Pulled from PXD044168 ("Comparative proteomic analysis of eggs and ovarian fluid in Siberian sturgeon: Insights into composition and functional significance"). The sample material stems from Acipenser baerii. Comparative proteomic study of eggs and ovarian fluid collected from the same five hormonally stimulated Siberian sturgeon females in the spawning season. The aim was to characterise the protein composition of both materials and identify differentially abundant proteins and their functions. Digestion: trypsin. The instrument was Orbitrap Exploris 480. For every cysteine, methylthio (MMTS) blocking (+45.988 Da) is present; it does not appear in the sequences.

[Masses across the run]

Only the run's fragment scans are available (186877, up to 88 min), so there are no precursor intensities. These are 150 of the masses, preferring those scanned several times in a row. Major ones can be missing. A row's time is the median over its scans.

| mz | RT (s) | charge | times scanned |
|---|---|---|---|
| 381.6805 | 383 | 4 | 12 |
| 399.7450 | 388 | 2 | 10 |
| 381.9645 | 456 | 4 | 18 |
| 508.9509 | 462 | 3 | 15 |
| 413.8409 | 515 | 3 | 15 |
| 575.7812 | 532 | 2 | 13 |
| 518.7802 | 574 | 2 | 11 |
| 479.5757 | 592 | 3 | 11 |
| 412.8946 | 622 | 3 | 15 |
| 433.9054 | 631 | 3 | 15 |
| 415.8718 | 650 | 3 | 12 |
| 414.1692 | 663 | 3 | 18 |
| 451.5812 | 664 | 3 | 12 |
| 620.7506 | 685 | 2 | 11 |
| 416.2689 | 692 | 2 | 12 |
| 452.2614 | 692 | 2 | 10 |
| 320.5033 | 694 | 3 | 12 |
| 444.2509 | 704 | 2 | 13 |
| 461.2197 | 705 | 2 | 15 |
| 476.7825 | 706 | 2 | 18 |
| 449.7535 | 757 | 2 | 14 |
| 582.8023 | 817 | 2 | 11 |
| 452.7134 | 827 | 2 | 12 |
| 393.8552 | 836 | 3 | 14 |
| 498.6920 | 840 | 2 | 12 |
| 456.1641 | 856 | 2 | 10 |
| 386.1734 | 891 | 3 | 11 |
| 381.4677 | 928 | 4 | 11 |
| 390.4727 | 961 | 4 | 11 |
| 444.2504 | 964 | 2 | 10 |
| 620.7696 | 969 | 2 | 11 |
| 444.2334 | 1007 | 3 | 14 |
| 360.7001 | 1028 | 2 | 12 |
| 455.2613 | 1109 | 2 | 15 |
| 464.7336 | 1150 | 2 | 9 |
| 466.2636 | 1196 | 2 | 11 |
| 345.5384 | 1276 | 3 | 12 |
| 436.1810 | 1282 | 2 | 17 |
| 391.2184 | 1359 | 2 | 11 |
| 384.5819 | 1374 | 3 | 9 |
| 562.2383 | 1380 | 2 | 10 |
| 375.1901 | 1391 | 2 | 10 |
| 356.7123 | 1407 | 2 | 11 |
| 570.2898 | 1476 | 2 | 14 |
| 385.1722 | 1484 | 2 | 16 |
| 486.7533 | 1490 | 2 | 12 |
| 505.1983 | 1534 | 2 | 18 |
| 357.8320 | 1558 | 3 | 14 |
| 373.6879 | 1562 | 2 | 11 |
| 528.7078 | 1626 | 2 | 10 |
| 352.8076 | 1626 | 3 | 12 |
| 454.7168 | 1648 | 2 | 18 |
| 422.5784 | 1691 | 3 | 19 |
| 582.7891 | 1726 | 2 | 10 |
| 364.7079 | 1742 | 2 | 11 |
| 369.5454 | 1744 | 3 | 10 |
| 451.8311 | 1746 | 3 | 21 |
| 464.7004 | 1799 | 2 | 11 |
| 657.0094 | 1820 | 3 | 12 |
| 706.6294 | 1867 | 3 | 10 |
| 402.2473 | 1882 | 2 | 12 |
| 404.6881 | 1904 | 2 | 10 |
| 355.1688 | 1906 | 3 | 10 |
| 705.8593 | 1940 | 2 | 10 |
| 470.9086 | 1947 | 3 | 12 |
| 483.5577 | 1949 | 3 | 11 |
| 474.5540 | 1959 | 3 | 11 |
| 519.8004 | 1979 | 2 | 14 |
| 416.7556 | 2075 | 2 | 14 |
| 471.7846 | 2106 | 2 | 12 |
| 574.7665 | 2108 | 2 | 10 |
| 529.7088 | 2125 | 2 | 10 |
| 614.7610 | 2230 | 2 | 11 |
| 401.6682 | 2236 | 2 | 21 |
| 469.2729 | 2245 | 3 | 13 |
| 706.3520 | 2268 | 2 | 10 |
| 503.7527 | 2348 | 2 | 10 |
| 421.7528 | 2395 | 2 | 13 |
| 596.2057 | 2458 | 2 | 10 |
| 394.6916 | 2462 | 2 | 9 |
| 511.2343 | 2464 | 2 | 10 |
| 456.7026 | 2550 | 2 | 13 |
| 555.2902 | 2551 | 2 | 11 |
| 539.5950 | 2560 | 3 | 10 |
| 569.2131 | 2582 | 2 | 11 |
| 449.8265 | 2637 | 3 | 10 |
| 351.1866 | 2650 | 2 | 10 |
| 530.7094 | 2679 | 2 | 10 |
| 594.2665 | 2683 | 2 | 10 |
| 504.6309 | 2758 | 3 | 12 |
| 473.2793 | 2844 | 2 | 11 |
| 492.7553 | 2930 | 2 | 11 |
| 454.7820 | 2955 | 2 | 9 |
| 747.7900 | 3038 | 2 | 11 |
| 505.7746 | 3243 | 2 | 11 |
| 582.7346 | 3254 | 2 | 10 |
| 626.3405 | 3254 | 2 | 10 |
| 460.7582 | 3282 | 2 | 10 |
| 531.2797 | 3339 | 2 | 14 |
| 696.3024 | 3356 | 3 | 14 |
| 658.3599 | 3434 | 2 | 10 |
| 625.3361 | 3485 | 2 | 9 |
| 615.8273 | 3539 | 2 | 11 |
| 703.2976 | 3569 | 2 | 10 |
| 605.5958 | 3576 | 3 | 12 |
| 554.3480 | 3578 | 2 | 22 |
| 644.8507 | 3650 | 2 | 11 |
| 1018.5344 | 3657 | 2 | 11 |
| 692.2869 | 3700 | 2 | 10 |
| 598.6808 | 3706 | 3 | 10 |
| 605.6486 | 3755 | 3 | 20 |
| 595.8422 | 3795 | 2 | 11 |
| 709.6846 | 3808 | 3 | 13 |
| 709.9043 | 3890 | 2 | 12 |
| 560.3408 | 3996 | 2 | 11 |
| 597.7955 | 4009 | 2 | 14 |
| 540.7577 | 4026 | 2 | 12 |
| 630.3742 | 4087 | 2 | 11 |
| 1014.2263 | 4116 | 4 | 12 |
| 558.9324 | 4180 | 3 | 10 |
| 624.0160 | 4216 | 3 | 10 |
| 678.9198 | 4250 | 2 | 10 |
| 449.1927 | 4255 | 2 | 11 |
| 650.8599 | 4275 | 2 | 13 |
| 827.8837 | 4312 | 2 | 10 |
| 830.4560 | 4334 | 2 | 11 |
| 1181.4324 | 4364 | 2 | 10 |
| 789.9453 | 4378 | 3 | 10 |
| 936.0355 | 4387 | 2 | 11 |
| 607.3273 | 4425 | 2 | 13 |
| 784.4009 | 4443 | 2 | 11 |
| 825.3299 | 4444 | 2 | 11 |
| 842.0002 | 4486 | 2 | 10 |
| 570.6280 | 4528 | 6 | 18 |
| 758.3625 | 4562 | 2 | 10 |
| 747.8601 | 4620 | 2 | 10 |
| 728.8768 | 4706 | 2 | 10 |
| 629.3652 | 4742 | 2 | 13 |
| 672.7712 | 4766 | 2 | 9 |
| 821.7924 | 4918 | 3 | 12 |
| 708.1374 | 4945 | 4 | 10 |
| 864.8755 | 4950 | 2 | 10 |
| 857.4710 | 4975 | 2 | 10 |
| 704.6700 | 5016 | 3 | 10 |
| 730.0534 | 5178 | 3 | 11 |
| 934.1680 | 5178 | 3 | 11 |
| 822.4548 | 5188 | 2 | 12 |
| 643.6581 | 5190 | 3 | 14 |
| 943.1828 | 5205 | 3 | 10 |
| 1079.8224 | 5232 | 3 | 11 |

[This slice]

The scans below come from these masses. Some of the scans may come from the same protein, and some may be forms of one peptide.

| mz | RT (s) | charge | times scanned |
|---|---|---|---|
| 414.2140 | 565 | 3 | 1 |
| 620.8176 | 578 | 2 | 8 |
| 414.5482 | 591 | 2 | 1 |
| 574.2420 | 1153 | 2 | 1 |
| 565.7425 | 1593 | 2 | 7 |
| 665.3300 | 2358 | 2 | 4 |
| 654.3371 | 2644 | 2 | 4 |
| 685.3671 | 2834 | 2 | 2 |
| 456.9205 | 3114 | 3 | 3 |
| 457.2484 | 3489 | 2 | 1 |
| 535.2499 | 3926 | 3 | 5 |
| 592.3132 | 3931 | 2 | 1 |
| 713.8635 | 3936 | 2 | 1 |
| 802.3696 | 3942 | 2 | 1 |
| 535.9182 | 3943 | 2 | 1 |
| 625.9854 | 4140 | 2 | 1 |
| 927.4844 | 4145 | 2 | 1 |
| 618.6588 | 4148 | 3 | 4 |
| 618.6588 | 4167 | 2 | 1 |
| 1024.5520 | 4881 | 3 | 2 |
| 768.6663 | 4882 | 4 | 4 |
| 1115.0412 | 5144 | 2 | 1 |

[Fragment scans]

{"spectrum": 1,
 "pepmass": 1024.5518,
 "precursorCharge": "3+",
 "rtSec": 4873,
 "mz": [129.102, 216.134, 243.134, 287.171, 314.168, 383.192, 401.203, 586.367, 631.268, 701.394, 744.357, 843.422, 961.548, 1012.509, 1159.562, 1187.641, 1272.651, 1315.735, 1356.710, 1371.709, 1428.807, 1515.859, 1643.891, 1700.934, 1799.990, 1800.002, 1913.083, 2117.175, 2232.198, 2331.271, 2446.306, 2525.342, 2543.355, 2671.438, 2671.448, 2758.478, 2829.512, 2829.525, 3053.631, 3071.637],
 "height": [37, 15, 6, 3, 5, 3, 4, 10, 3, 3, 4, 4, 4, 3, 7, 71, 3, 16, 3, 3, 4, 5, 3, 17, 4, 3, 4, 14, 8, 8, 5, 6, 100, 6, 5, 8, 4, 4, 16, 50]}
What each peak is: 2543.355 -> y24 | 1187.641 -> y10 | 3071.637 -> precursor | 1700.934 -> y16 | 1315.735 -> y11 | 216.134 -> internal SK | 2117.175 -> y20 | 586.367 -> y5 | 2331.271 -> y22 | 2758.478 -> y26 | 2232.198 -> y21 | 1159.562 -> b11 | 243.134 -> b2 | 2525.342 -> y24-H2O | 2671.448 -> y25 | 1515.859 -> y13 | 2446.306 -> y23 | 314.168 -> b3 | 2829.512 -> y27 | 961.548 -> y8 | 1913.083 -> y18 | 401.203 -> b4 | 701.394 -> y6 | 287.171 -> internal ASK | 631.268 -> internal PDVDGF | 1272.651 -> b12 | 1800.002 -> y17 | 1371.709 -> b13 | 383.192 -> b4-H2O
ID: ELASKPDVDGFLVGGASLKPEFIDIINAR [98%]
Protein: Triosephosphate isomerase (tpi1, A0AAD8D699, Acipenser oxyrinchus)

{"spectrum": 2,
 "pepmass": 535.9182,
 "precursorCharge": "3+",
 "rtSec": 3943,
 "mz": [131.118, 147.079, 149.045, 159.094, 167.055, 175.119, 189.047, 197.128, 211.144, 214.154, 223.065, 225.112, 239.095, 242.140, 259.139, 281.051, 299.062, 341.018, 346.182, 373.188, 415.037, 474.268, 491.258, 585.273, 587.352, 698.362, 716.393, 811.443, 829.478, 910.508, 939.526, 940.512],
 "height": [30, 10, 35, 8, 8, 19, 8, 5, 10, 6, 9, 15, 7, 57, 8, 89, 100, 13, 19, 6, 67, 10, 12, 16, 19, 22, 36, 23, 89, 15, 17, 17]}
What each peak is: 811.443 -> y7 | 698.362 -> y6 | 175.119 -> y1 | 585.273 -> y5 | 910.508 -> y8 | 159.094 -> Imm-W | 373.188 -> y3-H2O
ID: DCGVSWVILGHSER picked at isotope +2 [90%]
Protein: Triosephosphate isomerase (tpi1, A0AAD8D699, Acipenser oxyrinchus)

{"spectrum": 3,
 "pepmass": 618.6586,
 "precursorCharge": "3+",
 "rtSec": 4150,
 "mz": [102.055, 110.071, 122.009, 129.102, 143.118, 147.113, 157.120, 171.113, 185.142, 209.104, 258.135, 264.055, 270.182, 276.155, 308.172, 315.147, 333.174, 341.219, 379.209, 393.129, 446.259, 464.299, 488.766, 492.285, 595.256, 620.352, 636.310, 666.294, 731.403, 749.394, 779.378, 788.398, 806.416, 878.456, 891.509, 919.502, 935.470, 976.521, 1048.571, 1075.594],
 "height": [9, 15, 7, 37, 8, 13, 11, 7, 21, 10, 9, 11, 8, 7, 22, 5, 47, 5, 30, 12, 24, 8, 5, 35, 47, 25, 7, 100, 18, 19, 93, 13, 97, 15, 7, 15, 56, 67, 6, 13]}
What each peak is: 666.294 -> y6 | 806.416 -> b8 | 779.378 -> y7 | 976.521 -> b10 | 935.470 -> y9 | 595.256 -> y5 | 333.174 -> y3 | 129.102 -> y1-H2O | 379.209 -> b4 | 620.352 -> b6 | 446.259 -> y4 | 308.172 -> b3 | 749.394 -> b7 | 878.456 -> y8 | 919.502 -> b9 | 110.071 -> Imm-H | 147.113 -> y1 | 788.398 -> b8-H2O | 1075.594 -> b11 | 209.104 -> internal AH | 102.055 -> Imm-E | 270.182 -> internal LGV | 143.118 -> a2 | 276.155 -> y2 | 891.509 -> a9 | 171.113 -> b2 | 488.766 -> b10++ | 341.219 -> internal GVIA
ID: VAHALQEGLGVIACIGEK [99%]
Protein: Triosephosphate isomerase (tpi1, A0AAD8D699, Acipenser oxyrinchus)

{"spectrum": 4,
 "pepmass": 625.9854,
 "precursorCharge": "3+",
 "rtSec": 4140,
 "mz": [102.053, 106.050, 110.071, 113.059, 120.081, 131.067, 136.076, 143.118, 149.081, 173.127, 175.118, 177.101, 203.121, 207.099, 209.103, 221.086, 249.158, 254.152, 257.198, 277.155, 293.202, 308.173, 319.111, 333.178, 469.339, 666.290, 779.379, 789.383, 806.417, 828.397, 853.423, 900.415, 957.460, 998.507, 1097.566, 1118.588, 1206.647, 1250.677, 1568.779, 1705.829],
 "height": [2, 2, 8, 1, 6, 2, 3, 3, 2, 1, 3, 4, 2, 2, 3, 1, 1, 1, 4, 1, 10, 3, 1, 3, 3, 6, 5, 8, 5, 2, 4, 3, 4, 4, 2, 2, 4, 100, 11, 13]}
What each peak is: 1705.829 -> y16 | 1568.779 -> y15 | 110.071 -> Imm-H | 666.290 -> y6 | 779.379 -> y7 | 853.423 -> y16++ | 998.507 -> b10 | 308.173 -> b3 | 333.178 -> y3 | 143.118 -> a2 | 828.397 -> b8 | 1097.566 -> b11
ID: VAHALQEGLGVIACIGEK, carrying a sodium ion in place of a proton (+21.982 Da) at an undetermined site [40%]
Protein: Triosephosphate isomerase (tpi1, A0AAD8D699, Acipenser oxyrinchus), if the peptide is right

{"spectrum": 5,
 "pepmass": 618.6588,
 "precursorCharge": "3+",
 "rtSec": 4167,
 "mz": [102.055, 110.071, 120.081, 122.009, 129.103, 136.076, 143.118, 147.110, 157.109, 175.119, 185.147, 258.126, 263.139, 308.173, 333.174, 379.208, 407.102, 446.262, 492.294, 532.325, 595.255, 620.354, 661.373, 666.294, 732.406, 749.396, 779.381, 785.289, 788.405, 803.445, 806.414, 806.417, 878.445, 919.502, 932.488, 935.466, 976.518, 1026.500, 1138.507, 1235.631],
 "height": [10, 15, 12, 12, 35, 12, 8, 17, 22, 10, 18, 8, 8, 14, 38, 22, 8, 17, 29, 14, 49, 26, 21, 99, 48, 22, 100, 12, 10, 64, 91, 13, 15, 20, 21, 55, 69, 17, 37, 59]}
The same precursor as scan 3 and at about the same time. The peaks in common include that scan's b10, y3, y4, y5, y6, y7, y8 and y9.
What each peak is: 779.381 -> y7 | 666.294 -> y6 | 806.414 -> b8 | 976.518 -> b10 | 935.466 -> y9 | 595.255 -> y5 | 333.174 -> y3 | 129.103 -> y1-H2O | 492.294 -> b5 | 620.354 -> b6 | 379.208 -> b4 | 749.396 -> b7 | 919.502 -> b9 | 446.262 -> y4 | 878.445 -> y8 | 110.071 -> Imm-H | 308.173 -> b3 | 102.055 -> Imm-E | 788.405 -> b8-H2O | 143.118 -> a2
ID: VAHALQEGLGVIACIGEK [99%]
Protein: Triosephosphate isomerase (tpi1, A0AAD8D699, Acipenser oxyrinchus)
Likely interfering peptide: VGCEAAEMLLR (2+, m/z 619.29): 175.119 -> y1 | 532.325 -> y4 | 661.373 -> y5 | 732.406 -> y6 | 803.445 -> y7 | 932.488 -> y8 | 1138.507 -> y10

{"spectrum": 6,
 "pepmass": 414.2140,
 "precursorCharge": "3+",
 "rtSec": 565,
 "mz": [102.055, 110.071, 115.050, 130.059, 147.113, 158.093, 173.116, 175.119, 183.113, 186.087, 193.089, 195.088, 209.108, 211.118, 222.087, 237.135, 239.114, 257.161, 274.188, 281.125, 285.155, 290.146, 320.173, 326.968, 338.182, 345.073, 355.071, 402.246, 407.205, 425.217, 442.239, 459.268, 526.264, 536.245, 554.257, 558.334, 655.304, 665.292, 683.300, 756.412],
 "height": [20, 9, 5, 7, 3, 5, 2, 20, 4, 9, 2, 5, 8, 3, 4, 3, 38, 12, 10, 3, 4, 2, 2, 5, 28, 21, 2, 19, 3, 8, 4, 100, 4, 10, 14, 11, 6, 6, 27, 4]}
What each peak is: 459.268 -> y5 | 239.114 -> b2 | 338.182 -> b3 | 683.300 -> b6 | 175.119 -> y1 | 102.055 -> Imm-E | 402.246 -> y4 | 554.257 -> b5 | 257.161 -> y2-NH3 | 558.334 -> y6 | 274.188 -> y2 | 536.245 -> b5-H2O | 186.087 -> internal GGA | 110.071 -> Imm-H | 425.217 -> b4 | 665.292 -> b6-H2O | 655.304 -> a6 | 158.093 -> y1-NH3 | 115.050 -> internal GG | 442.239 -> y5-NH3 | 285.155 -> internal VGGA | 526.264 -> a5 | 407.205 -> b4-H2O | 237.135 -> internal HV | 211.118 -> a2 | 173.116 -> y3++ | 320.173 -> b3-H2O
ID: THVSEEVGGAVR [99%]
Protein: Triosephosphate isomerase (tpi1, A0AAD8D699, Acipenser oxyrinchus)

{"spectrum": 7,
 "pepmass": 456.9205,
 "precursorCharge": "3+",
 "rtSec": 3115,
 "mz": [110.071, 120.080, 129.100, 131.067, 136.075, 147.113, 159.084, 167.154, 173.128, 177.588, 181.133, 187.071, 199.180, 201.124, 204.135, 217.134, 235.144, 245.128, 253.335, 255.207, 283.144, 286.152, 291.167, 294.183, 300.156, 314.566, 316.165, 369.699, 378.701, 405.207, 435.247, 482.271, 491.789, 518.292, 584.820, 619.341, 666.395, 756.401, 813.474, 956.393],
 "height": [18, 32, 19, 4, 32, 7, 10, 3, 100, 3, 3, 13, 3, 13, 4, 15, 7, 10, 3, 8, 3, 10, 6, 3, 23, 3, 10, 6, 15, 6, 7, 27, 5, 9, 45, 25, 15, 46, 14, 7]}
What each peak is: 173.128 -> a2 | 756.401 -> y7 | 584.820 -> y11++ | 619.341 -> y6 | 300.156 -> internal LGE | 110.071 -> Imm-H | 378.701 -> y7++ | 201.124 -> b2 | 187.071 -> internal GE | 518.292 -> y5 | 147.113 -> y1 | 435.247 -> y8++ | 291.167 -> y3 | 405.207 -> y4 | 369.699 -> y7-H2O++ | 491.789 -> y9++ | 204.135 -> y2
ID: SLGELIHTLNSGK [99%]
Protein: Triosephosphate isomerase (tpi1, A0AAD8D699, Acipenser oxyrinchus)

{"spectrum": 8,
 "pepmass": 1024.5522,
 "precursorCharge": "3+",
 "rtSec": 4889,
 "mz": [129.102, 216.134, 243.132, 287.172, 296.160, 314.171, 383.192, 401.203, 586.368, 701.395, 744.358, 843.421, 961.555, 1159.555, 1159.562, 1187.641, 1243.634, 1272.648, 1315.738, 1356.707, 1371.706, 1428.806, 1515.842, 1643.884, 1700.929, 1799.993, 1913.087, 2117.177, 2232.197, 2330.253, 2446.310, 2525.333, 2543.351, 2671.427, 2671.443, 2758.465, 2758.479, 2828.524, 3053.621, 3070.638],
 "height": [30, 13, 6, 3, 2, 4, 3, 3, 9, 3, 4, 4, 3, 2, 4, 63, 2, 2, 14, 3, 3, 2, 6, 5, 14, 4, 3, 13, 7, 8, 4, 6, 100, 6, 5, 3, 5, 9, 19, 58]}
The same precursor as scan 1 and at about the same time. Shared peaks include scan 1's y17, y18, y20, y21, y23, y24, y25 and y26.
What each peak is: 2543.351 -> y24 | 1187.641 -> y10 | 1315.738 -> y11 | 1700.929 -> y16 | 2117.177 -> y20 | 216.134 -> internal SK | 586.368 -> y5 | 2232.197 -> y21 | 243.132 -> b2 | 2525.333 -> y24-H2O | 1515.842 -> y13 | 2671.443 -> y25 | 2758.479 -> y26 | 1159.562 -> b11 | 314.171 -> b3 | 1799.993 -> y17 | 2446.310 -> y23 | 1913.087 -> y18 | 287.172 -> internal ASK | 401.203 -> b4 | 961.555 -> y8 | 701.395 -> y6 | 1371.706 -> b13 | 383.192 -> b4-H2O | 1272.648 -> b12 | 1243.634 -> b24++ | 1428.806 -> y12 | 296.160 -> b3-H2O
ID: ELASKPDVDGFLVGGASLKPEFIDIINAR [99%]
Protein: Triosephosphate isomerase (tpi1, A0AAD8D699, Acipenser oxyrinchus)

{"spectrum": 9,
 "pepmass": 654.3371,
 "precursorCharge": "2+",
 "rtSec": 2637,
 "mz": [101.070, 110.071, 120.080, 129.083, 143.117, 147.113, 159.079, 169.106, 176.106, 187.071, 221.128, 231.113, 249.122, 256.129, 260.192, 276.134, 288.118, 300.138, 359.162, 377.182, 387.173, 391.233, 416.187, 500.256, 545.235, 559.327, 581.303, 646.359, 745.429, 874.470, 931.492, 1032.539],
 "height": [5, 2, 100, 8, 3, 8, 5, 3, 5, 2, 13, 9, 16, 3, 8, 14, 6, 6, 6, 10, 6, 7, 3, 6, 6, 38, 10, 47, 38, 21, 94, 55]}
What each peak is: 120.080 -> Imm-F | 931.492 -> y9 | 1032.539 -> y10 | 646.359 -> y6 | 559.327 -> y5 | 745.429 -> y7 | 874.470 -> y8 | 249.122 -> internal FT | 276.134 -> b3 | 221.128 -> internal FT-CO | 581.303 -> y11-H2O++ | 377.182 -> b4 | 231.113 -> internal FT-H2O | 147.113 -> y1 | 391.233 -> y3 | 545.235 -> b6-H2O | 288.118 -> internal TGE | 300.138 -> internal PAM | 101.070 -> a2 | 256.129 -> internal SPA | 187.071 -> internal GE
ID: GAFTGEVSPAMIK [99%]
Protein: Triosephosphate isomerase (tpi1, A0AAD8D699, Acipenser oxyrinchus)

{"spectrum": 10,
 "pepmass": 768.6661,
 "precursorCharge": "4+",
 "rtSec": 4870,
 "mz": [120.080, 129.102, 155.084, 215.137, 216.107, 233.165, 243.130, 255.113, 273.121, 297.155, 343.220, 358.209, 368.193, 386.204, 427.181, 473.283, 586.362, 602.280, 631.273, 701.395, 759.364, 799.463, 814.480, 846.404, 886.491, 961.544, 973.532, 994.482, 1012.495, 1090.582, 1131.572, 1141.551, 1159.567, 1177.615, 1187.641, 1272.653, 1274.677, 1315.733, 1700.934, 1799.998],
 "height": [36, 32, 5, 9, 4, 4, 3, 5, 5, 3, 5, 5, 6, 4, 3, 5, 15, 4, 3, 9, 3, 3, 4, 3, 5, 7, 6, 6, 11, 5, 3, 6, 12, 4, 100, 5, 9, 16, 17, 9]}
Same neutral mass as scan 8, at another charge and at about the same time. Shared peaks include that scan's b12, y5, y6, y8, y10, y11, y16 and y17.
What each peak is: 1187.641 -> y10 | 120.080 -> Imm-F | 1700.934 -> y16 | 1315.733 -> y11 | 586.362 -> y5 | 1159.567 -> b11 | 1012.495 -> b10 | 701.395 -> y6 | 1799.998 -> y17 | 215.137 -> a2 | 961.544 -> y8 | 994.482 -> b10-H2O | 1141.551 -> b11-H2O | 473.283 -> y4 | 273.121 -> internal GGAS | 1090.582 -> y9 | 1272.653 -> b12 | 1177.615 -> b23-NH3++ | 814.480 -> y7 | 602.280 -> internal PEFID | 631.273 -> internal PDVDGF | 1131.572 -> a11 | 427.181 -> internal PDVD | 243.130 -> b2
ID: ELASKPDVDGFLVGGASLKPEFIDIINAR [90%]
Protein: Triosephosphate isomerase (tpi1, A0AAD8D699, Acipenser oxyrinchus)

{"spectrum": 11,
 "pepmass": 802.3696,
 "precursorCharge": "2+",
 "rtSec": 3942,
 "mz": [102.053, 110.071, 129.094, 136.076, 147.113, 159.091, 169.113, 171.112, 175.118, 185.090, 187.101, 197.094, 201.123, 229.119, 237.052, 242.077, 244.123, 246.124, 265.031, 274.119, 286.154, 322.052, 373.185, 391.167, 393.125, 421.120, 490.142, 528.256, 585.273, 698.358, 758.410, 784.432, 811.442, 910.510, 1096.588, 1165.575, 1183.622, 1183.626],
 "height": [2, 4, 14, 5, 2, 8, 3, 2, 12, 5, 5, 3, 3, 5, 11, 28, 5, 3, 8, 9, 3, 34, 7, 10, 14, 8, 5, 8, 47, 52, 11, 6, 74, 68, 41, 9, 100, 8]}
What each peak is: 1183.622 -> y10 | 811.442 -> y7 | 910.510 -> y8 | 698.358 -> y6 | 585.273 -> y5 | 1096.588 -> y9 | 322.052 -> b3 | 393.125 -> a4 | 175.118 -> y1 | 274.119 -> internal SW | 265.031 -> b2 | 528.256 -> y4 | 159.091 -> Imm-W | 421.120 -> b4 | 373.185 -> y3-H2O | 490.142 -> b5-H2O | 110.071 -> Imm-H | 246.124 -> internal SW-CO | 286.154 -> y2-H2O | 171.112 -> internal LG
ID: DCGVSWVILGHSER [99%]
Protein: Triosephosphate isomerase (tpi1, A0AAD8D699, Acipenser oxyrinchus)

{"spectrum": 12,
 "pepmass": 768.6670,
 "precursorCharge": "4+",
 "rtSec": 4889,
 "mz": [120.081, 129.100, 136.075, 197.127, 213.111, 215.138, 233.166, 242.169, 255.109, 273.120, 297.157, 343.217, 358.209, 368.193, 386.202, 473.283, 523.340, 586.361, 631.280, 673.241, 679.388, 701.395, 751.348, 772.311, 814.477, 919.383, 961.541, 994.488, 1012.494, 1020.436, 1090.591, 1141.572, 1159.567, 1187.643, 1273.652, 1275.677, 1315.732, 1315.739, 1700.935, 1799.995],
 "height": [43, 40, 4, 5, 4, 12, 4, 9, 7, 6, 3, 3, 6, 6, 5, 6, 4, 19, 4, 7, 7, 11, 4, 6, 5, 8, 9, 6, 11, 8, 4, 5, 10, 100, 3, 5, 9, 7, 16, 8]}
Same precursor as scan 10 and at about the same time. Shared peaks include scan 10's y6, y7, y8, y9, y10, y11, y16 and y17.
What each peak is: 1187.643 -> y10 | 120.081 -> Imm-F | 1700.935 -> y16 | 215.138 -> a2 | 701.395 -> y6 | 1012.494 -> b10 | 1159.567 -> b11 | 961.541 -> y8 | 1799.995 -> y17 | 1315.739 -> y11 | 473.283 -> y4 | 994.488 -> b10-H2O | 273.120 -> internal GGAS | 814.477 -> y7 | 1090.591 -> y9
ID: ELASKPDVDGFLVGGASLKPEFIDIINAR [90%]
Protein: Triosephosphate isomerase (tpi1, A0AAD8D699, Acipenser oxyrinchus)

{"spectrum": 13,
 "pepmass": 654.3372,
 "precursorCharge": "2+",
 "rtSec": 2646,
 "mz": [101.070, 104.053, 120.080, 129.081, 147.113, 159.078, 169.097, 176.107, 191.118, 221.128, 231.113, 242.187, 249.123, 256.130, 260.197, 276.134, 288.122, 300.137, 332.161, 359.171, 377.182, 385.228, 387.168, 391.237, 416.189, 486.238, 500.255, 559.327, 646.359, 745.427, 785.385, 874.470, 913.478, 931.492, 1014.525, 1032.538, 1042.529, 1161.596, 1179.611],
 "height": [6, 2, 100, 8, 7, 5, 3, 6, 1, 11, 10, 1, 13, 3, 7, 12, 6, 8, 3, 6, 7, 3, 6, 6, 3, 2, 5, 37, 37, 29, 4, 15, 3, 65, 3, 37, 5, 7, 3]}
The same precursor as scan 9 and at about the same time. The peaks in common include scan 9's y1, y3, y5, y6, y7, y8, y9 and y10.
What each peak is: 120.080 -> Imm-F | 931.492 -> y9 | 1032.538 -> y10 | 646.359 -> y6 | 559.327 -> y5 | 745.427 -> y7 | 874.470 -> y8 | 249.123 -> internal FT | 276.134 -> b3 | 221.128 -> internal FT-CO | 231.113 -> internal FT-H2O | 300.137 -> internal PAM | 260.197 -> y2 | 377.182 -> b4 | 147.113 -> y1 | 1161.596 -> y11-H2O | 288.122 -> internal TGE | 391.237 -> y3 | 387.168 -> internal SPAM | 101.070 -> a2 | 359.171 -> b4-H2O | 159.078 -> internal TG | 1014.525 -> y10-H2O | 416.189 -> b5-H2O | 913.478 -> y9-H2O | 256.130 -> internal SPA | 169.097 -> internal PA | 1179.611 -> y11 | 104.053 -> Imm-M | 242.187 -> y2-H2O
ID: GAFTGEVSPAMIK [99%]
Protein: Triosephosphate isomerase (tpi1, A0AAD8D699, Acipenser oxyrinchus)

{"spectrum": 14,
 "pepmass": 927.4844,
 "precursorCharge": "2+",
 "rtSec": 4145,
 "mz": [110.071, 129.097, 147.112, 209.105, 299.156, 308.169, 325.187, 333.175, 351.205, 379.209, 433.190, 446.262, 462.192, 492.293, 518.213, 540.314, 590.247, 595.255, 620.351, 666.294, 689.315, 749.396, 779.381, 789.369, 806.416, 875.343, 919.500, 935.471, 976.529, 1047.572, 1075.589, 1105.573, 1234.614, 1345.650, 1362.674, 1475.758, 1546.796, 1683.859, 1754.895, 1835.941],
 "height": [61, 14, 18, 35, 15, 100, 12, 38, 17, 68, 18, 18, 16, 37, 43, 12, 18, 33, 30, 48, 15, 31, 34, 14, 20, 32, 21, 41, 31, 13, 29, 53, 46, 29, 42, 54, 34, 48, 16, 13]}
The same neutral mass as scan 3, at another charge and at about the same time. The peaks in common include that scan's b11, y1, y3, y4, y5, y6, y7 and y9.
What each peak is: 308.169 -> b3 | 379.209 -> b4 | 110.071 -> Imm-H | 1475.758 -> y14 | 1105.573 -> y11 | 1683.859 -> y16 | 666.294 -> y6 | 1234.614 -> y12 | 1362.674 -> y13 | 935.471 -> y9 | 333.175 -> y3 | 492.293 -> b5 | 209.105 -> internal AH | 779.381 -> y7 | 1546.796 -> y15 | 595.255 -> y5 | 749.396 -> b7 | 976.529 -> b10 | 620.351 -> b6 | 1075.589 -> b11 | 1345.650 -> y13-NH3 | 919.500 -> b9 | 806.416 -> b8 | 147.112 -> y1 | 446.262 -> y4 | 1754.895 -> y17
ID: VAHALQEGLGVIACIGEK [99%]
Protein: Triosephosphate isomerase (tpi1, A0AAD8D699, Acipenser oxyrinchus)

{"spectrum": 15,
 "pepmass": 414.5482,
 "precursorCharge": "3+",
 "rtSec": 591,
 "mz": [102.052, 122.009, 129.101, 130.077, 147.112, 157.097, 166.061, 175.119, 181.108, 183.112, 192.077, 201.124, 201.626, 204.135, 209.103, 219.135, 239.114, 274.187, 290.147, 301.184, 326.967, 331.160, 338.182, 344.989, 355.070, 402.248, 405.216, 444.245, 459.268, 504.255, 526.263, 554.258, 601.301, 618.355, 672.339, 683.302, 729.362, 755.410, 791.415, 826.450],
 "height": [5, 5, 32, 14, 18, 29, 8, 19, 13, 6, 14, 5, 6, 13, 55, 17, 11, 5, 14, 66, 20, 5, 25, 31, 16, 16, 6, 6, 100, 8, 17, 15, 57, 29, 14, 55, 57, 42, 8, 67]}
What each peak is: 459.268 -> y5 | 683.302 -> b6 | 338.182 -> b3 | 175.119 -> y1 | 526.263 -> a5 | 402.248 -> y4 | 554.258 -> b5 | 239.114 -> b2 | 201.626 -> y4++ | 274.187 -> y2
ID: THVSEEVGGAVR picked at isotope +1 [99%]
Protein: Triosephosphate isomerase (tpi1, A0AAD8D699, Acipenser oxyrinchus)

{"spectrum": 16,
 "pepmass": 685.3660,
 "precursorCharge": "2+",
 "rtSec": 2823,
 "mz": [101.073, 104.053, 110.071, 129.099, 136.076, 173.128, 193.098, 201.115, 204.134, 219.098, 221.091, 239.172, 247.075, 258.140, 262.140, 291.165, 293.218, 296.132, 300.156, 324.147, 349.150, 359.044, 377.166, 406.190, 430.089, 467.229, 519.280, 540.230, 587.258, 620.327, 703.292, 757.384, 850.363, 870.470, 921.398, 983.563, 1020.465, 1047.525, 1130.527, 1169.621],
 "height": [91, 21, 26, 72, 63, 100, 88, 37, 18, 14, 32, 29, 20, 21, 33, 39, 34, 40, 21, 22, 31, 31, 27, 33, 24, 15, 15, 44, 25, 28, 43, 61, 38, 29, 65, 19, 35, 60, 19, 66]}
Against scan 7, the neutral mass is about 0.98 Da heavier. Recurring here: scan 7's y2 and y3. Moved by the same mass: scan 7's y4 to 406.190, y5 to 519.280, y6 to 620.327, y7 to 757.384.
What each peak is: 173.128 -> a2 | 1169.621 -> y11 | 757.384 -> y7 | 291.165 -> y3 | 406.190 -> y4 | 870.470 -> y8 | 620.327 -> y6 | 110.071 -> Imm-H | 258.140 -> b3 | 300.156 -> internal LGE | 983.563 -> y9 | 204.134 -> y2 | 467.229 -> internal HTLN(+0.98) | 519.280 -> y5
ID: SLGELIHTLN(+0.98)SGK [99%]
Protein: Triosephosphate isomerase (tpi1, A0AAD8D699, Acipenser oxyrinchus)

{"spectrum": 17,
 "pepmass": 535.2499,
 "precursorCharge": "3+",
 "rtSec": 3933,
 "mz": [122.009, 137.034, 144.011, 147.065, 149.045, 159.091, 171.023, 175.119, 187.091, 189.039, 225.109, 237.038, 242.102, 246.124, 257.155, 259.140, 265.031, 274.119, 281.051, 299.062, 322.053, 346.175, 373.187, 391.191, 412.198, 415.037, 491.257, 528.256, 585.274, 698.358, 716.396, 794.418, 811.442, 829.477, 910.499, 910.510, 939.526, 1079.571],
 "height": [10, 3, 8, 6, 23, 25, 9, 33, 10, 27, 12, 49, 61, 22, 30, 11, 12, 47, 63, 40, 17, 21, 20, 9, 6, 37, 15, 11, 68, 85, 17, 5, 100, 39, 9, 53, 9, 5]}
The same neutral mass as scan 11, in a different charge state and at about the same time. Shared peaks include scan 11's b2, b3, y1, y4, y5, y6, y7 and y8.
What each peak is: 811.442 -> y7 | 698.358 -> y6 | 585.274 -> y5 | 910.510 -> y8 | 237.038 -> a2 | 274.119 -> internal SW | 175.119 -> y1 | 159.091 -> Imm-W | 246.124 -> internal SW-CO | 373.187 -> y3-H2O | 322.053 -> b3 | 265.031 -> b2 | 528.256 -> y4 | 391.191 -> y3 | 1079.571 -> y9-NH3 | 794.418 -> y7-NH3
ID: DCGVSWVILGHSER [99%]
Protein: Triosephosphate isomerase (tpi1, A0AAD8D699, Acipenser oxyrinchus)

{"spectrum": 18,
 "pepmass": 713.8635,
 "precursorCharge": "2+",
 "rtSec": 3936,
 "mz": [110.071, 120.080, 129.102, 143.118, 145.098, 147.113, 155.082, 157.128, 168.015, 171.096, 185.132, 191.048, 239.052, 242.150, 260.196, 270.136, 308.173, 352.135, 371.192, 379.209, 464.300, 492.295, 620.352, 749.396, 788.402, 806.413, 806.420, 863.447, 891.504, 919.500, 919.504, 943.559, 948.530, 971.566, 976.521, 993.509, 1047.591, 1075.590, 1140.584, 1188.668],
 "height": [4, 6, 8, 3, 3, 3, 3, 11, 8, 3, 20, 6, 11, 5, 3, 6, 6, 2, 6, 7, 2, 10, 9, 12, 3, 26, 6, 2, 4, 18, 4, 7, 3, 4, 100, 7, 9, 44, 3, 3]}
Relative to scan 3, the neutral mass is about 427.24 Da lighter. Recurring here: that scan's b3, b4, b6, b7, b8, b9, b10 and b11. Moved by the same mass: that scan's y5 to 168.015 (y1 here), y6 to 239.052 (y2 here), y7 to 352.135 (y3 here).
What each peak is: 976.521 -> b10 | 1075.590 -> b11 | 806.413 -> b8 | 919.500 -> b9 | 749.396 -> b7 | 239.052 -> y2 | 492.295 -> b5 | 620.352 -> b6 | 1047.591 -> a11 | 168.015 -> y1 | 379.209 -> b4 | 308.173 -> b3 | 371.192 -> internal LQE | 242.150 -> internal LQ | 891.504 -> a9 | 110.071 -> Imm-H | 948.530 -> a10 | 1188.668 -> b12 | 788.402 -> b8-H2O | 143.118 -> a2 | 464.300 -> a5 | 352.135 -> y3
ID: VAHALQEGLGVIAC [99%]
Protein: Triosephosphate isomerase (tpi1, A0AAD8D699, Acipenser oxyrinchus)

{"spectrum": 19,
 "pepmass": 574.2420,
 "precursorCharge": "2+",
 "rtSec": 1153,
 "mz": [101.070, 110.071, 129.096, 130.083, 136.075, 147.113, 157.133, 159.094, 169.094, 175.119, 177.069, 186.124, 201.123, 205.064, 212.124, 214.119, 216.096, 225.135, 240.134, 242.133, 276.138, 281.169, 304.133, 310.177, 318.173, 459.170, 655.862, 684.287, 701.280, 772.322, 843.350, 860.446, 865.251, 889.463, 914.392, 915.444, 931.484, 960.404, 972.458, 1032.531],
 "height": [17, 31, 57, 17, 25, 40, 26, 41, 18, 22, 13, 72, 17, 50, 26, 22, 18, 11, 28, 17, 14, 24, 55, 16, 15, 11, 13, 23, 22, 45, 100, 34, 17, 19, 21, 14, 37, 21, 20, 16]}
What each peak is: 843.350 -> y7 | 304.133 -> b3 | 205.064 -> b2 | 772.322 -> y6 | 147.113 -> y1 | 240.134 -> b3-CH4SO | 136.075 -> Imm-Y | 701.280 -> y5 | 101.070 -> Imm-Q | 310.177 -> y2 | 276.138 -> a3 | 177.069 -> a2 | 459.170 -> y3
ID: M(+15.99)GVAAQNCYK picked at isotope +1 [99%]
Protein: Triosephosphate isomerase (tpi1, A0AAD8D699, Acipenser oxyrinchus)

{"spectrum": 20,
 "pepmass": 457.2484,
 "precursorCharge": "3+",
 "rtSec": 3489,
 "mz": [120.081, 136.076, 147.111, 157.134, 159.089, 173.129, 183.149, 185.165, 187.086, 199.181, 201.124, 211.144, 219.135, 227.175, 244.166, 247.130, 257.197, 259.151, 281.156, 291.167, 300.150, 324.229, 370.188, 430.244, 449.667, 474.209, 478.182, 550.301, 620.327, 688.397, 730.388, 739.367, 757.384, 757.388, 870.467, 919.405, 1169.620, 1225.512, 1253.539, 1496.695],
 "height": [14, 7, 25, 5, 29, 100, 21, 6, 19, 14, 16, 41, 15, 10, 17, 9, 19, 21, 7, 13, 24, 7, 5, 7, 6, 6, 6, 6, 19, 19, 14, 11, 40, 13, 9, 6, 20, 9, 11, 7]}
Same neutral mass as scan 16, in a different charge state, but 11 min later. The peaks in common include scan 16's y3, y6, y7, y8 and y11.
What each peak is: 173.129 -> a2 | 757.384 -> y7 | 147.111 -> y1 | 1169.620 -> y11 | 620.327 -> y6 | 201.124 -> b2 | 291.167 -> y3 | 739.367 -> y7-H2O | 870.467 -> y8 | 370.188 -> y7-H2O++
ID: SLGELIHTLN(+0.98)SGK [95%]
Protein: Triosephosphate isomerase (tpi1, A0AAD8D699, Acipenser oxyrinchus)

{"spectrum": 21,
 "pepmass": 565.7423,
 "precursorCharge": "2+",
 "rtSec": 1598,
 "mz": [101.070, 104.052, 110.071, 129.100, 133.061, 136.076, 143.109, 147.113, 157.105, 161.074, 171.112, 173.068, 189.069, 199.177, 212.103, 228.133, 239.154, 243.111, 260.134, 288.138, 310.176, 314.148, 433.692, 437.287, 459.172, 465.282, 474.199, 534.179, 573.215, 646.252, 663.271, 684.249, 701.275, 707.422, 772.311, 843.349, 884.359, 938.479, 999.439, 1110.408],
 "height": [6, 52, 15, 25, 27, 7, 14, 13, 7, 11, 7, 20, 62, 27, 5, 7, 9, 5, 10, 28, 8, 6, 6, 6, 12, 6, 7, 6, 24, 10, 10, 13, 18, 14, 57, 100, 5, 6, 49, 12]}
What each peak is: 843.349 -> y7 | 189.069 -> b2 | 772.311 -> y6 | 104.052 -> Imm-M | 999.439 -> y9 | 288.138 -> b3 | 573.215 -> y4 | 701.275 -> y5 | 147.113 -> y1 | 684.249 -> y5-NH3 | 459.172 -> y3 | 161.074 -> a2 | 310.176 -> y2 | 136.076 -> Imm-Y | 171.112 -> internal VA | 228.133 -> internal GVA | 314.148 -> internal AQN | 101.070 -> Imm-Q | 243.111 -> internal QN
ID: MGVAAQNCYK [99%]
Protein: Triosephosphate isomerase (tpi1, A0AAD8D699, Acipenser oxyrinchus)

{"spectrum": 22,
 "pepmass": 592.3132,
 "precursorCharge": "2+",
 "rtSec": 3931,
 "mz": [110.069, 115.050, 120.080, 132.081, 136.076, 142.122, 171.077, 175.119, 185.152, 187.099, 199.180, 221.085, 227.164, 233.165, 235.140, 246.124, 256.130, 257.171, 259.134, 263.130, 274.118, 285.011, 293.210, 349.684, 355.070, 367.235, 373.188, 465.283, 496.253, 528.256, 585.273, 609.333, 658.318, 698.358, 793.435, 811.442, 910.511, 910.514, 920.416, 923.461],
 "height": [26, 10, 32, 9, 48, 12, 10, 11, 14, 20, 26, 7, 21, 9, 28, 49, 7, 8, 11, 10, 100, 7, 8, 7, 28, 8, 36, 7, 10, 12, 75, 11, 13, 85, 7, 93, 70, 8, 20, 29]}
Compared with scan 11, the neutral mass is about 420.11 Da lighter. Recurring here: that scan's y1, y4, y5, y6, y7 and y8.
What each peak is: 274.118 -> b2 | 811.442 -> y7 | 698.358 -> y6 | 585.273 -> y5 | 910.511 -> y8 | 246.124 -> a2 | 373.188 -> b3 | 110.069 -> Imm-H | 528.256 -> y4 | 175.119 -> y1 | 496.253 -> b9-H2O++ | 349.684 -> y6++ | 793.435 -> b7
ID: SWVILGHSER [99%]
Protein: Triosephosphate isomerase (tpi1, A0AAD8D699, Acipenser oxyrinchus)

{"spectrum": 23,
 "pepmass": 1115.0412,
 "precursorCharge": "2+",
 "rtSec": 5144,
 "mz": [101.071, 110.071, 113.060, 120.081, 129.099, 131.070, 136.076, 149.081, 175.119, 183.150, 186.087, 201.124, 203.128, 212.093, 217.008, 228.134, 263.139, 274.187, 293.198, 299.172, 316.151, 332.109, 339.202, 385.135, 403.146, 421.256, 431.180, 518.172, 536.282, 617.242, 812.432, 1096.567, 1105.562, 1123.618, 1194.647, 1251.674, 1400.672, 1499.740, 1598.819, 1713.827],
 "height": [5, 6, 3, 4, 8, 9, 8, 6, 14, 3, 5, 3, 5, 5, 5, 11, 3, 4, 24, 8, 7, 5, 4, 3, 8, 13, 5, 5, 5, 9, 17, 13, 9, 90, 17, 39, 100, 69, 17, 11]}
What each peak is: 1400.672 -> y12 | 1123.618 -> y9 | 1499.740 -> y13 | 1251.674 -> y11 | 1598.819 -> y14 | 1194.647 -> y10 | 812.432 -> y6 | 175.119 -> y1 | 421.256 -> y3 | 228.134 -> b2 | 1713.827 -> y15 | 136.076 -> Imm-Y | 299.172 -> b3 | 403.146 -> internal ADTD | 316.151 -> internal TDV | 186.087 -> internal NA | 431.180 -> internal DTDV | 536.282 -> y4 | 332.109 -> internal DTD | 274.187 -> y2 | 120.081 -> Imm-F
ID: INADTDVVCGAPTIYLDFVR picked at isotope +1 [99%]
Protein: Triosephosphate isomerase (tpi1, A0AAD8D699, Acipenser oxyrinchus)

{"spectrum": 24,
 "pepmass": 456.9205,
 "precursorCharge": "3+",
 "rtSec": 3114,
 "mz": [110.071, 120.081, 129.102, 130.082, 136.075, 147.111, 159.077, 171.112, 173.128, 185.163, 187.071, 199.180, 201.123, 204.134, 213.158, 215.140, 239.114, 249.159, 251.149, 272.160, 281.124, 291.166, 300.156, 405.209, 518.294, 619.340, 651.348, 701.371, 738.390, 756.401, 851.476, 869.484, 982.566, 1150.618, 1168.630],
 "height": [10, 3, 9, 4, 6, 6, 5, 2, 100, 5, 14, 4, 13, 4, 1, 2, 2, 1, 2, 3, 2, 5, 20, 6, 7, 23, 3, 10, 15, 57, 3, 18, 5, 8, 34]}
The same precursor as scan 7 and at about the same time. Shared peaks include that scan's b2, y1, y2, y3, y4, y5, y6 and y7.
What each peak is: 173.128 -> a2 | 756.401 -> y7 | 1168.630 -> y11 | 619.340 -> y6 | 300.156 -> internal LGE | 869.484 -> y8 | 738.390 -> y7-H2O | 187.071 -> internal GE | 201.123 -> b2 | 110.071 -> Imm-H | 129.102 -> y1-H2O | 1150.618 -> y11-H2O | 518.294 -> y5 | 147.111 -> y1 | 405.209 -> y4 | 291.166 -> y3 | 159.077 -> internal GE-CO | 982.566 -> y9 | 204.134 -> y2 | 239.114 -> internal HT | 251.149 -> internal IH | 215.140 -> internal TL | 171.112 -> internal LG
ID: SLGELIHTLNSGK [99%]
Protein: Triosephosphate isomerase (tpi1, A0AAD8D699, Acipenser oxyrinchus)

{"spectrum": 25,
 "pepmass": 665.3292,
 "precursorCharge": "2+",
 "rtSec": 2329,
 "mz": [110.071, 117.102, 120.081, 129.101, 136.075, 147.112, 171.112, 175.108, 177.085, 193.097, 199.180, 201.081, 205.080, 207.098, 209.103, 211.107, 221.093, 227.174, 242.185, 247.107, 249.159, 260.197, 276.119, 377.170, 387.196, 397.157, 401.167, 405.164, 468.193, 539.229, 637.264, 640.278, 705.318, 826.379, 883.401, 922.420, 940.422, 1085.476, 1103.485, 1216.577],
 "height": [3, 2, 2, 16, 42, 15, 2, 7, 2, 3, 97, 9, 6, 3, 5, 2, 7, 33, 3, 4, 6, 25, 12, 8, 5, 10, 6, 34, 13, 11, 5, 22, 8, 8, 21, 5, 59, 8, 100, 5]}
What each peak is: 1103.485 -> y11 | 199.180 -> a2 | 940.422 -> y10 | 136.075 -> Imm-Y | 227.174 -> b2 | 640.278 -> y6 | 883.401 -> y9 | 129.101 -> y1-H2O | 147.112 -> y1 | 468.193 -> y4 | 539.229 -> y5 | 397.157 -> y3 | 1085.476 -> y11-H2O | 826.379 -> y8 | 221.093 -> internal YG | 922.420 -> y10-H2O | 1216.577 -> y12 | 193.097 -> internal YG-CO
ID: IIYGGSVTAATCK [99%]
Protein: Triosephosphate isomerase (tpi1, A0AAD8D699, Acipenser oxyrinchus)

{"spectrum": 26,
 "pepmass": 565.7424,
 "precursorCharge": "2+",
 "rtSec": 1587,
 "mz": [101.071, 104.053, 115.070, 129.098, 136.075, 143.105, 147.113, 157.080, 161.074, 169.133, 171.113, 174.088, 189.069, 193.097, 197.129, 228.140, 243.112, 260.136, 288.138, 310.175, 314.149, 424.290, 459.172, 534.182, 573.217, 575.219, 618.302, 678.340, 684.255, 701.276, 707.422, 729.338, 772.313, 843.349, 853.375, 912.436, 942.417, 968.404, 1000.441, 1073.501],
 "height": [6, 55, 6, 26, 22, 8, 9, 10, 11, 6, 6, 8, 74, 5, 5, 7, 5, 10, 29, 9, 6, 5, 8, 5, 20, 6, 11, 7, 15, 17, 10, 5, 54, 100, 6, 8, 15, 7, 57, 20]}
The same precursor as scan 21 and at about the same time. The peaks in common include scan 21's b3, y1, y2, y3, y4, y5, y6 and y7.
What each peak is: 843.349 -> y7 | 189.069 -> b2 | 104.053 -> Imm-M | 772.313 -> y6 | 288.138 -> b3 | 136.075 -> Imm-Y | 573.217 -> y4 | 701.276 -> y5 | 684.255 -> y5-NH3 | 942.417 -> y8 | 161.074 -> a2 | 310.175 -> y2 | 147.113 -> y1 | 459.172 -> y3 | 101.071 -> Imm-Q | 171.113 -> internal VA
ID: MGVAAQNCYK [99%]
Protein: Triosephosphate isomerase (tpi1, A0AAD8D699, Acipenser oxyrinchus)

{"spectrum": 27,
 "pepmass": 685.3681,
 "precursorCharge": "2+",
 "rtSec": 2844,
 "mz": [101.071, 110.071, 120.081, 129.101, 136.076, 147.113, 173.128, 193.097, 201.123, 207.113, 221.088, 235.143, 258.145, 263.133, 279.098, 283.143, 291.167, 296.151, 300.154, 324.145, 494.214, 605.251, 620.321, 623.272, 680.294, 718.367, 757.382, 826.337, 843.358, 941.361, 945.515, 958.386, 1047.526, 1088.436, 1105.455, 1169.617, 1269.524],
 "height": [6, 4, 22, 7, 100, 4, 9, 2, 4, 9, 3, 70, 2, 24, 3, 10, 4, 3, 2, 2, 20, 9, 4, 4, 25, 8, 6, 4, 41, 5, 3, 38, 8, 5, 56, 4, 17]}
The same neutral mass as scan 20, in a different charge state, but 11 min earlier. The peaks in common include scan 20's b2, y1, y3, y6, y7 and y11.
What each peak is: 173.128 -> a2 | 129.101 -> y1-H2O | 757.382 -> y7 | 620.321 -> y6 | 147.113 -> y1 | 291.167 -> y3 | 201.123 -> b2 | 1169.617 -> y11 | 110.071 -> Imm-H | 258.145 -> b3
ID: SLGELIHTLN(+0.98)SGK [65%]
Protein: Triosephosphate isomerase (tpi1, A0AAD8D699, Acipenser oxyrinchus), if the peptide is right

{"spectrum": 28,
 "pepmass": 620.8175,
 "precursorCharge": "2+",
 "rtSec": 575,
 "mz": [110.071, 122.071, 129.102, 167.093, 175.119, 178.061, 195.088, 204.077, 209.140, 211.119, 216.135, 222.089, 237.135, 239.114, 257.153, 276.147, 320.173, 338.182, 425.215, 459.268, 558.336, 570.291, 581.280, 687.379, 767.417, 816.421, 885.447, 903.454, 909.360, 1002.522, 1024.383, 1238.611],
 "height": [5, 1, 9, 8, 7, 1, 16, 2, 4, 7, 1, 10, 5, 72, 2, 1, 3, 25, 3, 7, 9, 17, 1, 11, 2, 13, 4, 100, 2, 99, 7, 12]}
Same neutral mass as scan 6, at another charge and at about the same time. The peaks in common include that scan's b2, b3, b4, y1, y5 and y6.
What each peak is: 903.454 -> y9 | 1002.522 -> y10 | 239.114 -> b2 | 338.182 -> b3 | 570.291 -> y11++ | 816.421 -> y8 | 687.379 -> y7 | 558.336 -> y6 | 211.119 -> a2 | 175.119 -> y1 | 459.268 -> y5 | 237.135 -> internal HV | 110.071 -> Imm-H | 885.447 -> y9-H2O | 209.140 -> internal HV-CO | 320.173 -> b3-H2O | 425.215 -> b4
ID: THVSEEVGGAVR [99%]
Protein: Triosephosphate isomerase (tpi1, A0AAD8D699, Acipenser oxyrinchus)

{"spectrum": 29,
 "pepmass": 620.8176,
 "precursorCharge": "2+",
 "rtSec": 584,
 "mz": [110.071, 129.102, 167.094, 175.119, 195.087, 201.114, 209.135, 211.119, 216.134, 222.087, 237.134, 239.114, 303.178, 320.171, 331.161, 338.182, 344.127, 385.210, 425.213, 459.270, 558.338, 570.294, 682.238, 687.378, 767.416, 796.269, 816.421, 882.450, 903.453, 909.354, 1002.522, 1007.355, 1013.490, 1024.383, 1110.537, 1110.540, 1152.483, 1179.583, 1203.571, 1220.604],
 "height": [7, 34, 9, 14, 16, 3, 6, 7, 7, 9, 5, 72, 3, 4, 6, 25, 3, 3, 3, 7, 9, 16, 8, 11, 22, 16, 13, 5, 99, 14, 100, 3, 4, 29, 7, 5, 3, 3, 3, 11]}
Same precursor as scan 28 and at about the same time. Recurring here: scan 28's y1, y5, y6, y7, y8, y9, y10 and y11++.
What each peak is: 1002.522 -> y10 | 903.453 -> y9 | 239.114 -> b2 | 338.182 -> b3 | 570.294 -> y11++ | 175.119 -> y1 | 816.421 -> y8 | 687.378 -> y7 | 558.338 -> y6 | 110.071 -> Imm-H | 211.119 -> a2 | 459.270 -> y5 | 237.134 -> internal HV | 320.171 -> b3-H2O | 425.213 -> b4
ID: THVSEEVGGAVR [99%]
Protein: Triosephosphate isomerase (tpi1, A0AAD8D699, Acipenser oxyrinchus)
Likely interfering peptide: SKDLNNCEDR (2+, m/z 620.26): 216.134 -> b2 | 331.161 -> b3 | 796.269 -> y6 | 909.354 -> y7 | 1024.383 -> y8 | 1152.483 -> y9

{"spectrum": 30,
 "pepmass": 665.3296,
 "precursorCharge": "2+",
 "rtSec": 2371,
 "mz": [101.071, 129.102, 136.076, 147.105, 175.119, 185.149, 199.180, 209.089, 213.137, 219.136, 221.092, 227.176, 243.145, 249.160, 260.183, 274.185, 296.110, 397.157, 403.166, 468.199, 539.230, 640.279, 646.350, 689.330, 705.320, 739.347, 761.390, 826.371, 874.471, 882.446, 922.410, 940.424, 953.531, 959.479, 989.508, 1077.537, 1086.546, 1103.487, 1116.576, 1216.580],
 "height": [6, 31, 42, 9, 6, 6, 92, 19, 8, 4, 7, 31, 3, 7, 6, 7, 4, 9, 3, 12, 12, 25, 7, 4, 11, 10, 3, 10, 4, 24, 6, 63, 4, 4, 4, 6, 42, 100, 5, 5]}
Same precursor as scan 25. Shared peaks include that scan's b2, y3, y4, y5, y6, y10, y11 and y12.
What each peak is: 1103.487 -> y11 | 199.180 -> a2 | 940.424 -> y10 | 136.076 -> Imm-Y | 129.102 -> y1-H2O | 227.176 -> b2 | 640.279 -> y6 | 468.199 -> y4 | 539.230 -> y5 | 739.347 -> y7 | 397.157 -> y3 | 221.092 -> internal YG | 922.410 -> y10-H2O | 1216.580 -> y12 | 296.110 -> y2
ID: IIYGGSVTAATCK [99%]
Protein: Triosephosphate isomerase (tpi1, A0AAD8D699, Acipenser oxyrinchus)

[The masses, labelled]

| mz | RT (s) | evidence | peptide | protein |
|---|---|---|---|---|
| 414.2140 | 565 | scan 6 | THVSEEVGGAVR | tpi1 |
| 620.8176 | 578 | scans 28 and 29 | THVSEEVGGAVR | tpi1 |
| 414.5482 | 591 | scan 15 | THVSEEVGGAVR picked at isotope +1 | tpi1 |
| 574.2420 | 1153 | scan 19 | M(+15.99)GVAAQNCYK picked at isotope +1 | tpi1 |
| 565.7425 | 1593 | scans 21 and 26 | MGVAAQNCYK | tpi1 |
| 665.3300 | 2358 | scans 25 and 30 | IIYGGSVTAATCK | tpi1 |
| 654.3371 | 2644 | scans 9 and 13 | GAFTGEVSPAMIK | tpi1 |
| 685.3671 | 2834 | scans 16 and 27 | SLGELIHTLN(+0.98)SGK | tpi1 |
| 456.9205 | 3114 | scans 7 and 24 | SLGELIHTLNSGK | tpi1 |
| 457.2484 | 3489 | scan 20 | SLGELIHTLN(+0.98)SGK | tpi1 |
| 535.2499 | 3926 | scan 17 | DCGVSWVILGHSER | tpi1 |
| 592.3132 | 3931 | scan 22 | SWVILGHSER | tpi1 |
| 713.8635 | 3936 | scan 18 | VAHALQEGLGVIAC | tpi1 |
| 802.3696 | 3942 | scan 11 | DCGVSWVILGHSER | tpi1 |
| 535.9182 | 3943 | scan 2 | DCGVSWVILGHSER picked at isotope +2 | tpi1 |
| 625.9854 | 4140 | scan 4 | VAHALQEGLGVIACIGEK, carrying a sodium ion in place of a proton (+21.982 Da) at an undetermined site (only a guess) | tpi1, if the peptide is right |
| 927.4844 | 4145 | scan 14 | VAHALQEGLGVIACIGEK | tpi1 |
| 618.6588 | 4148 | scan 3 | VAHALQEGLGVIACIGEK | tpi1 |
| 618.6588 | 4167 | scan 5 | VAHALQEGLGVIACIGEK | tpi1 |
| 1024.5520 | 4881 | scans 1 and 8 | ELASKPDVDGFLVGGASLKPEFIDIINAR | tpi1 |
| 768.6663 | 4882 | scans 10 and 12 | ELASKPDVDGFLVGGASLKPEFIDIINAR | tpi1 |
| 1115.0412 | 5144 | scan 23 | INADTDVVCGAPTIYLDFVR picked at isotope +1 | tpi1 |

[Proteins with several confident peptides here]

- Scans 1, 2, 3, 5, 6, 7, 8, 9, 10, 11, 12, 13, 14, 15, 16, 17, 18, 19, 20, 21, 22, 23, 24, 25, 26, 28, 29 and 30: 11 peptides of Triosephosphate isomerase (tpi1, A0AAD8D699, Acipenser oxyrinchus). These scans cover residues 21-53, 60-69, 73-99, 114-131 and 195-248 of its 249 residues. Scans 4 and 27 may belong here too.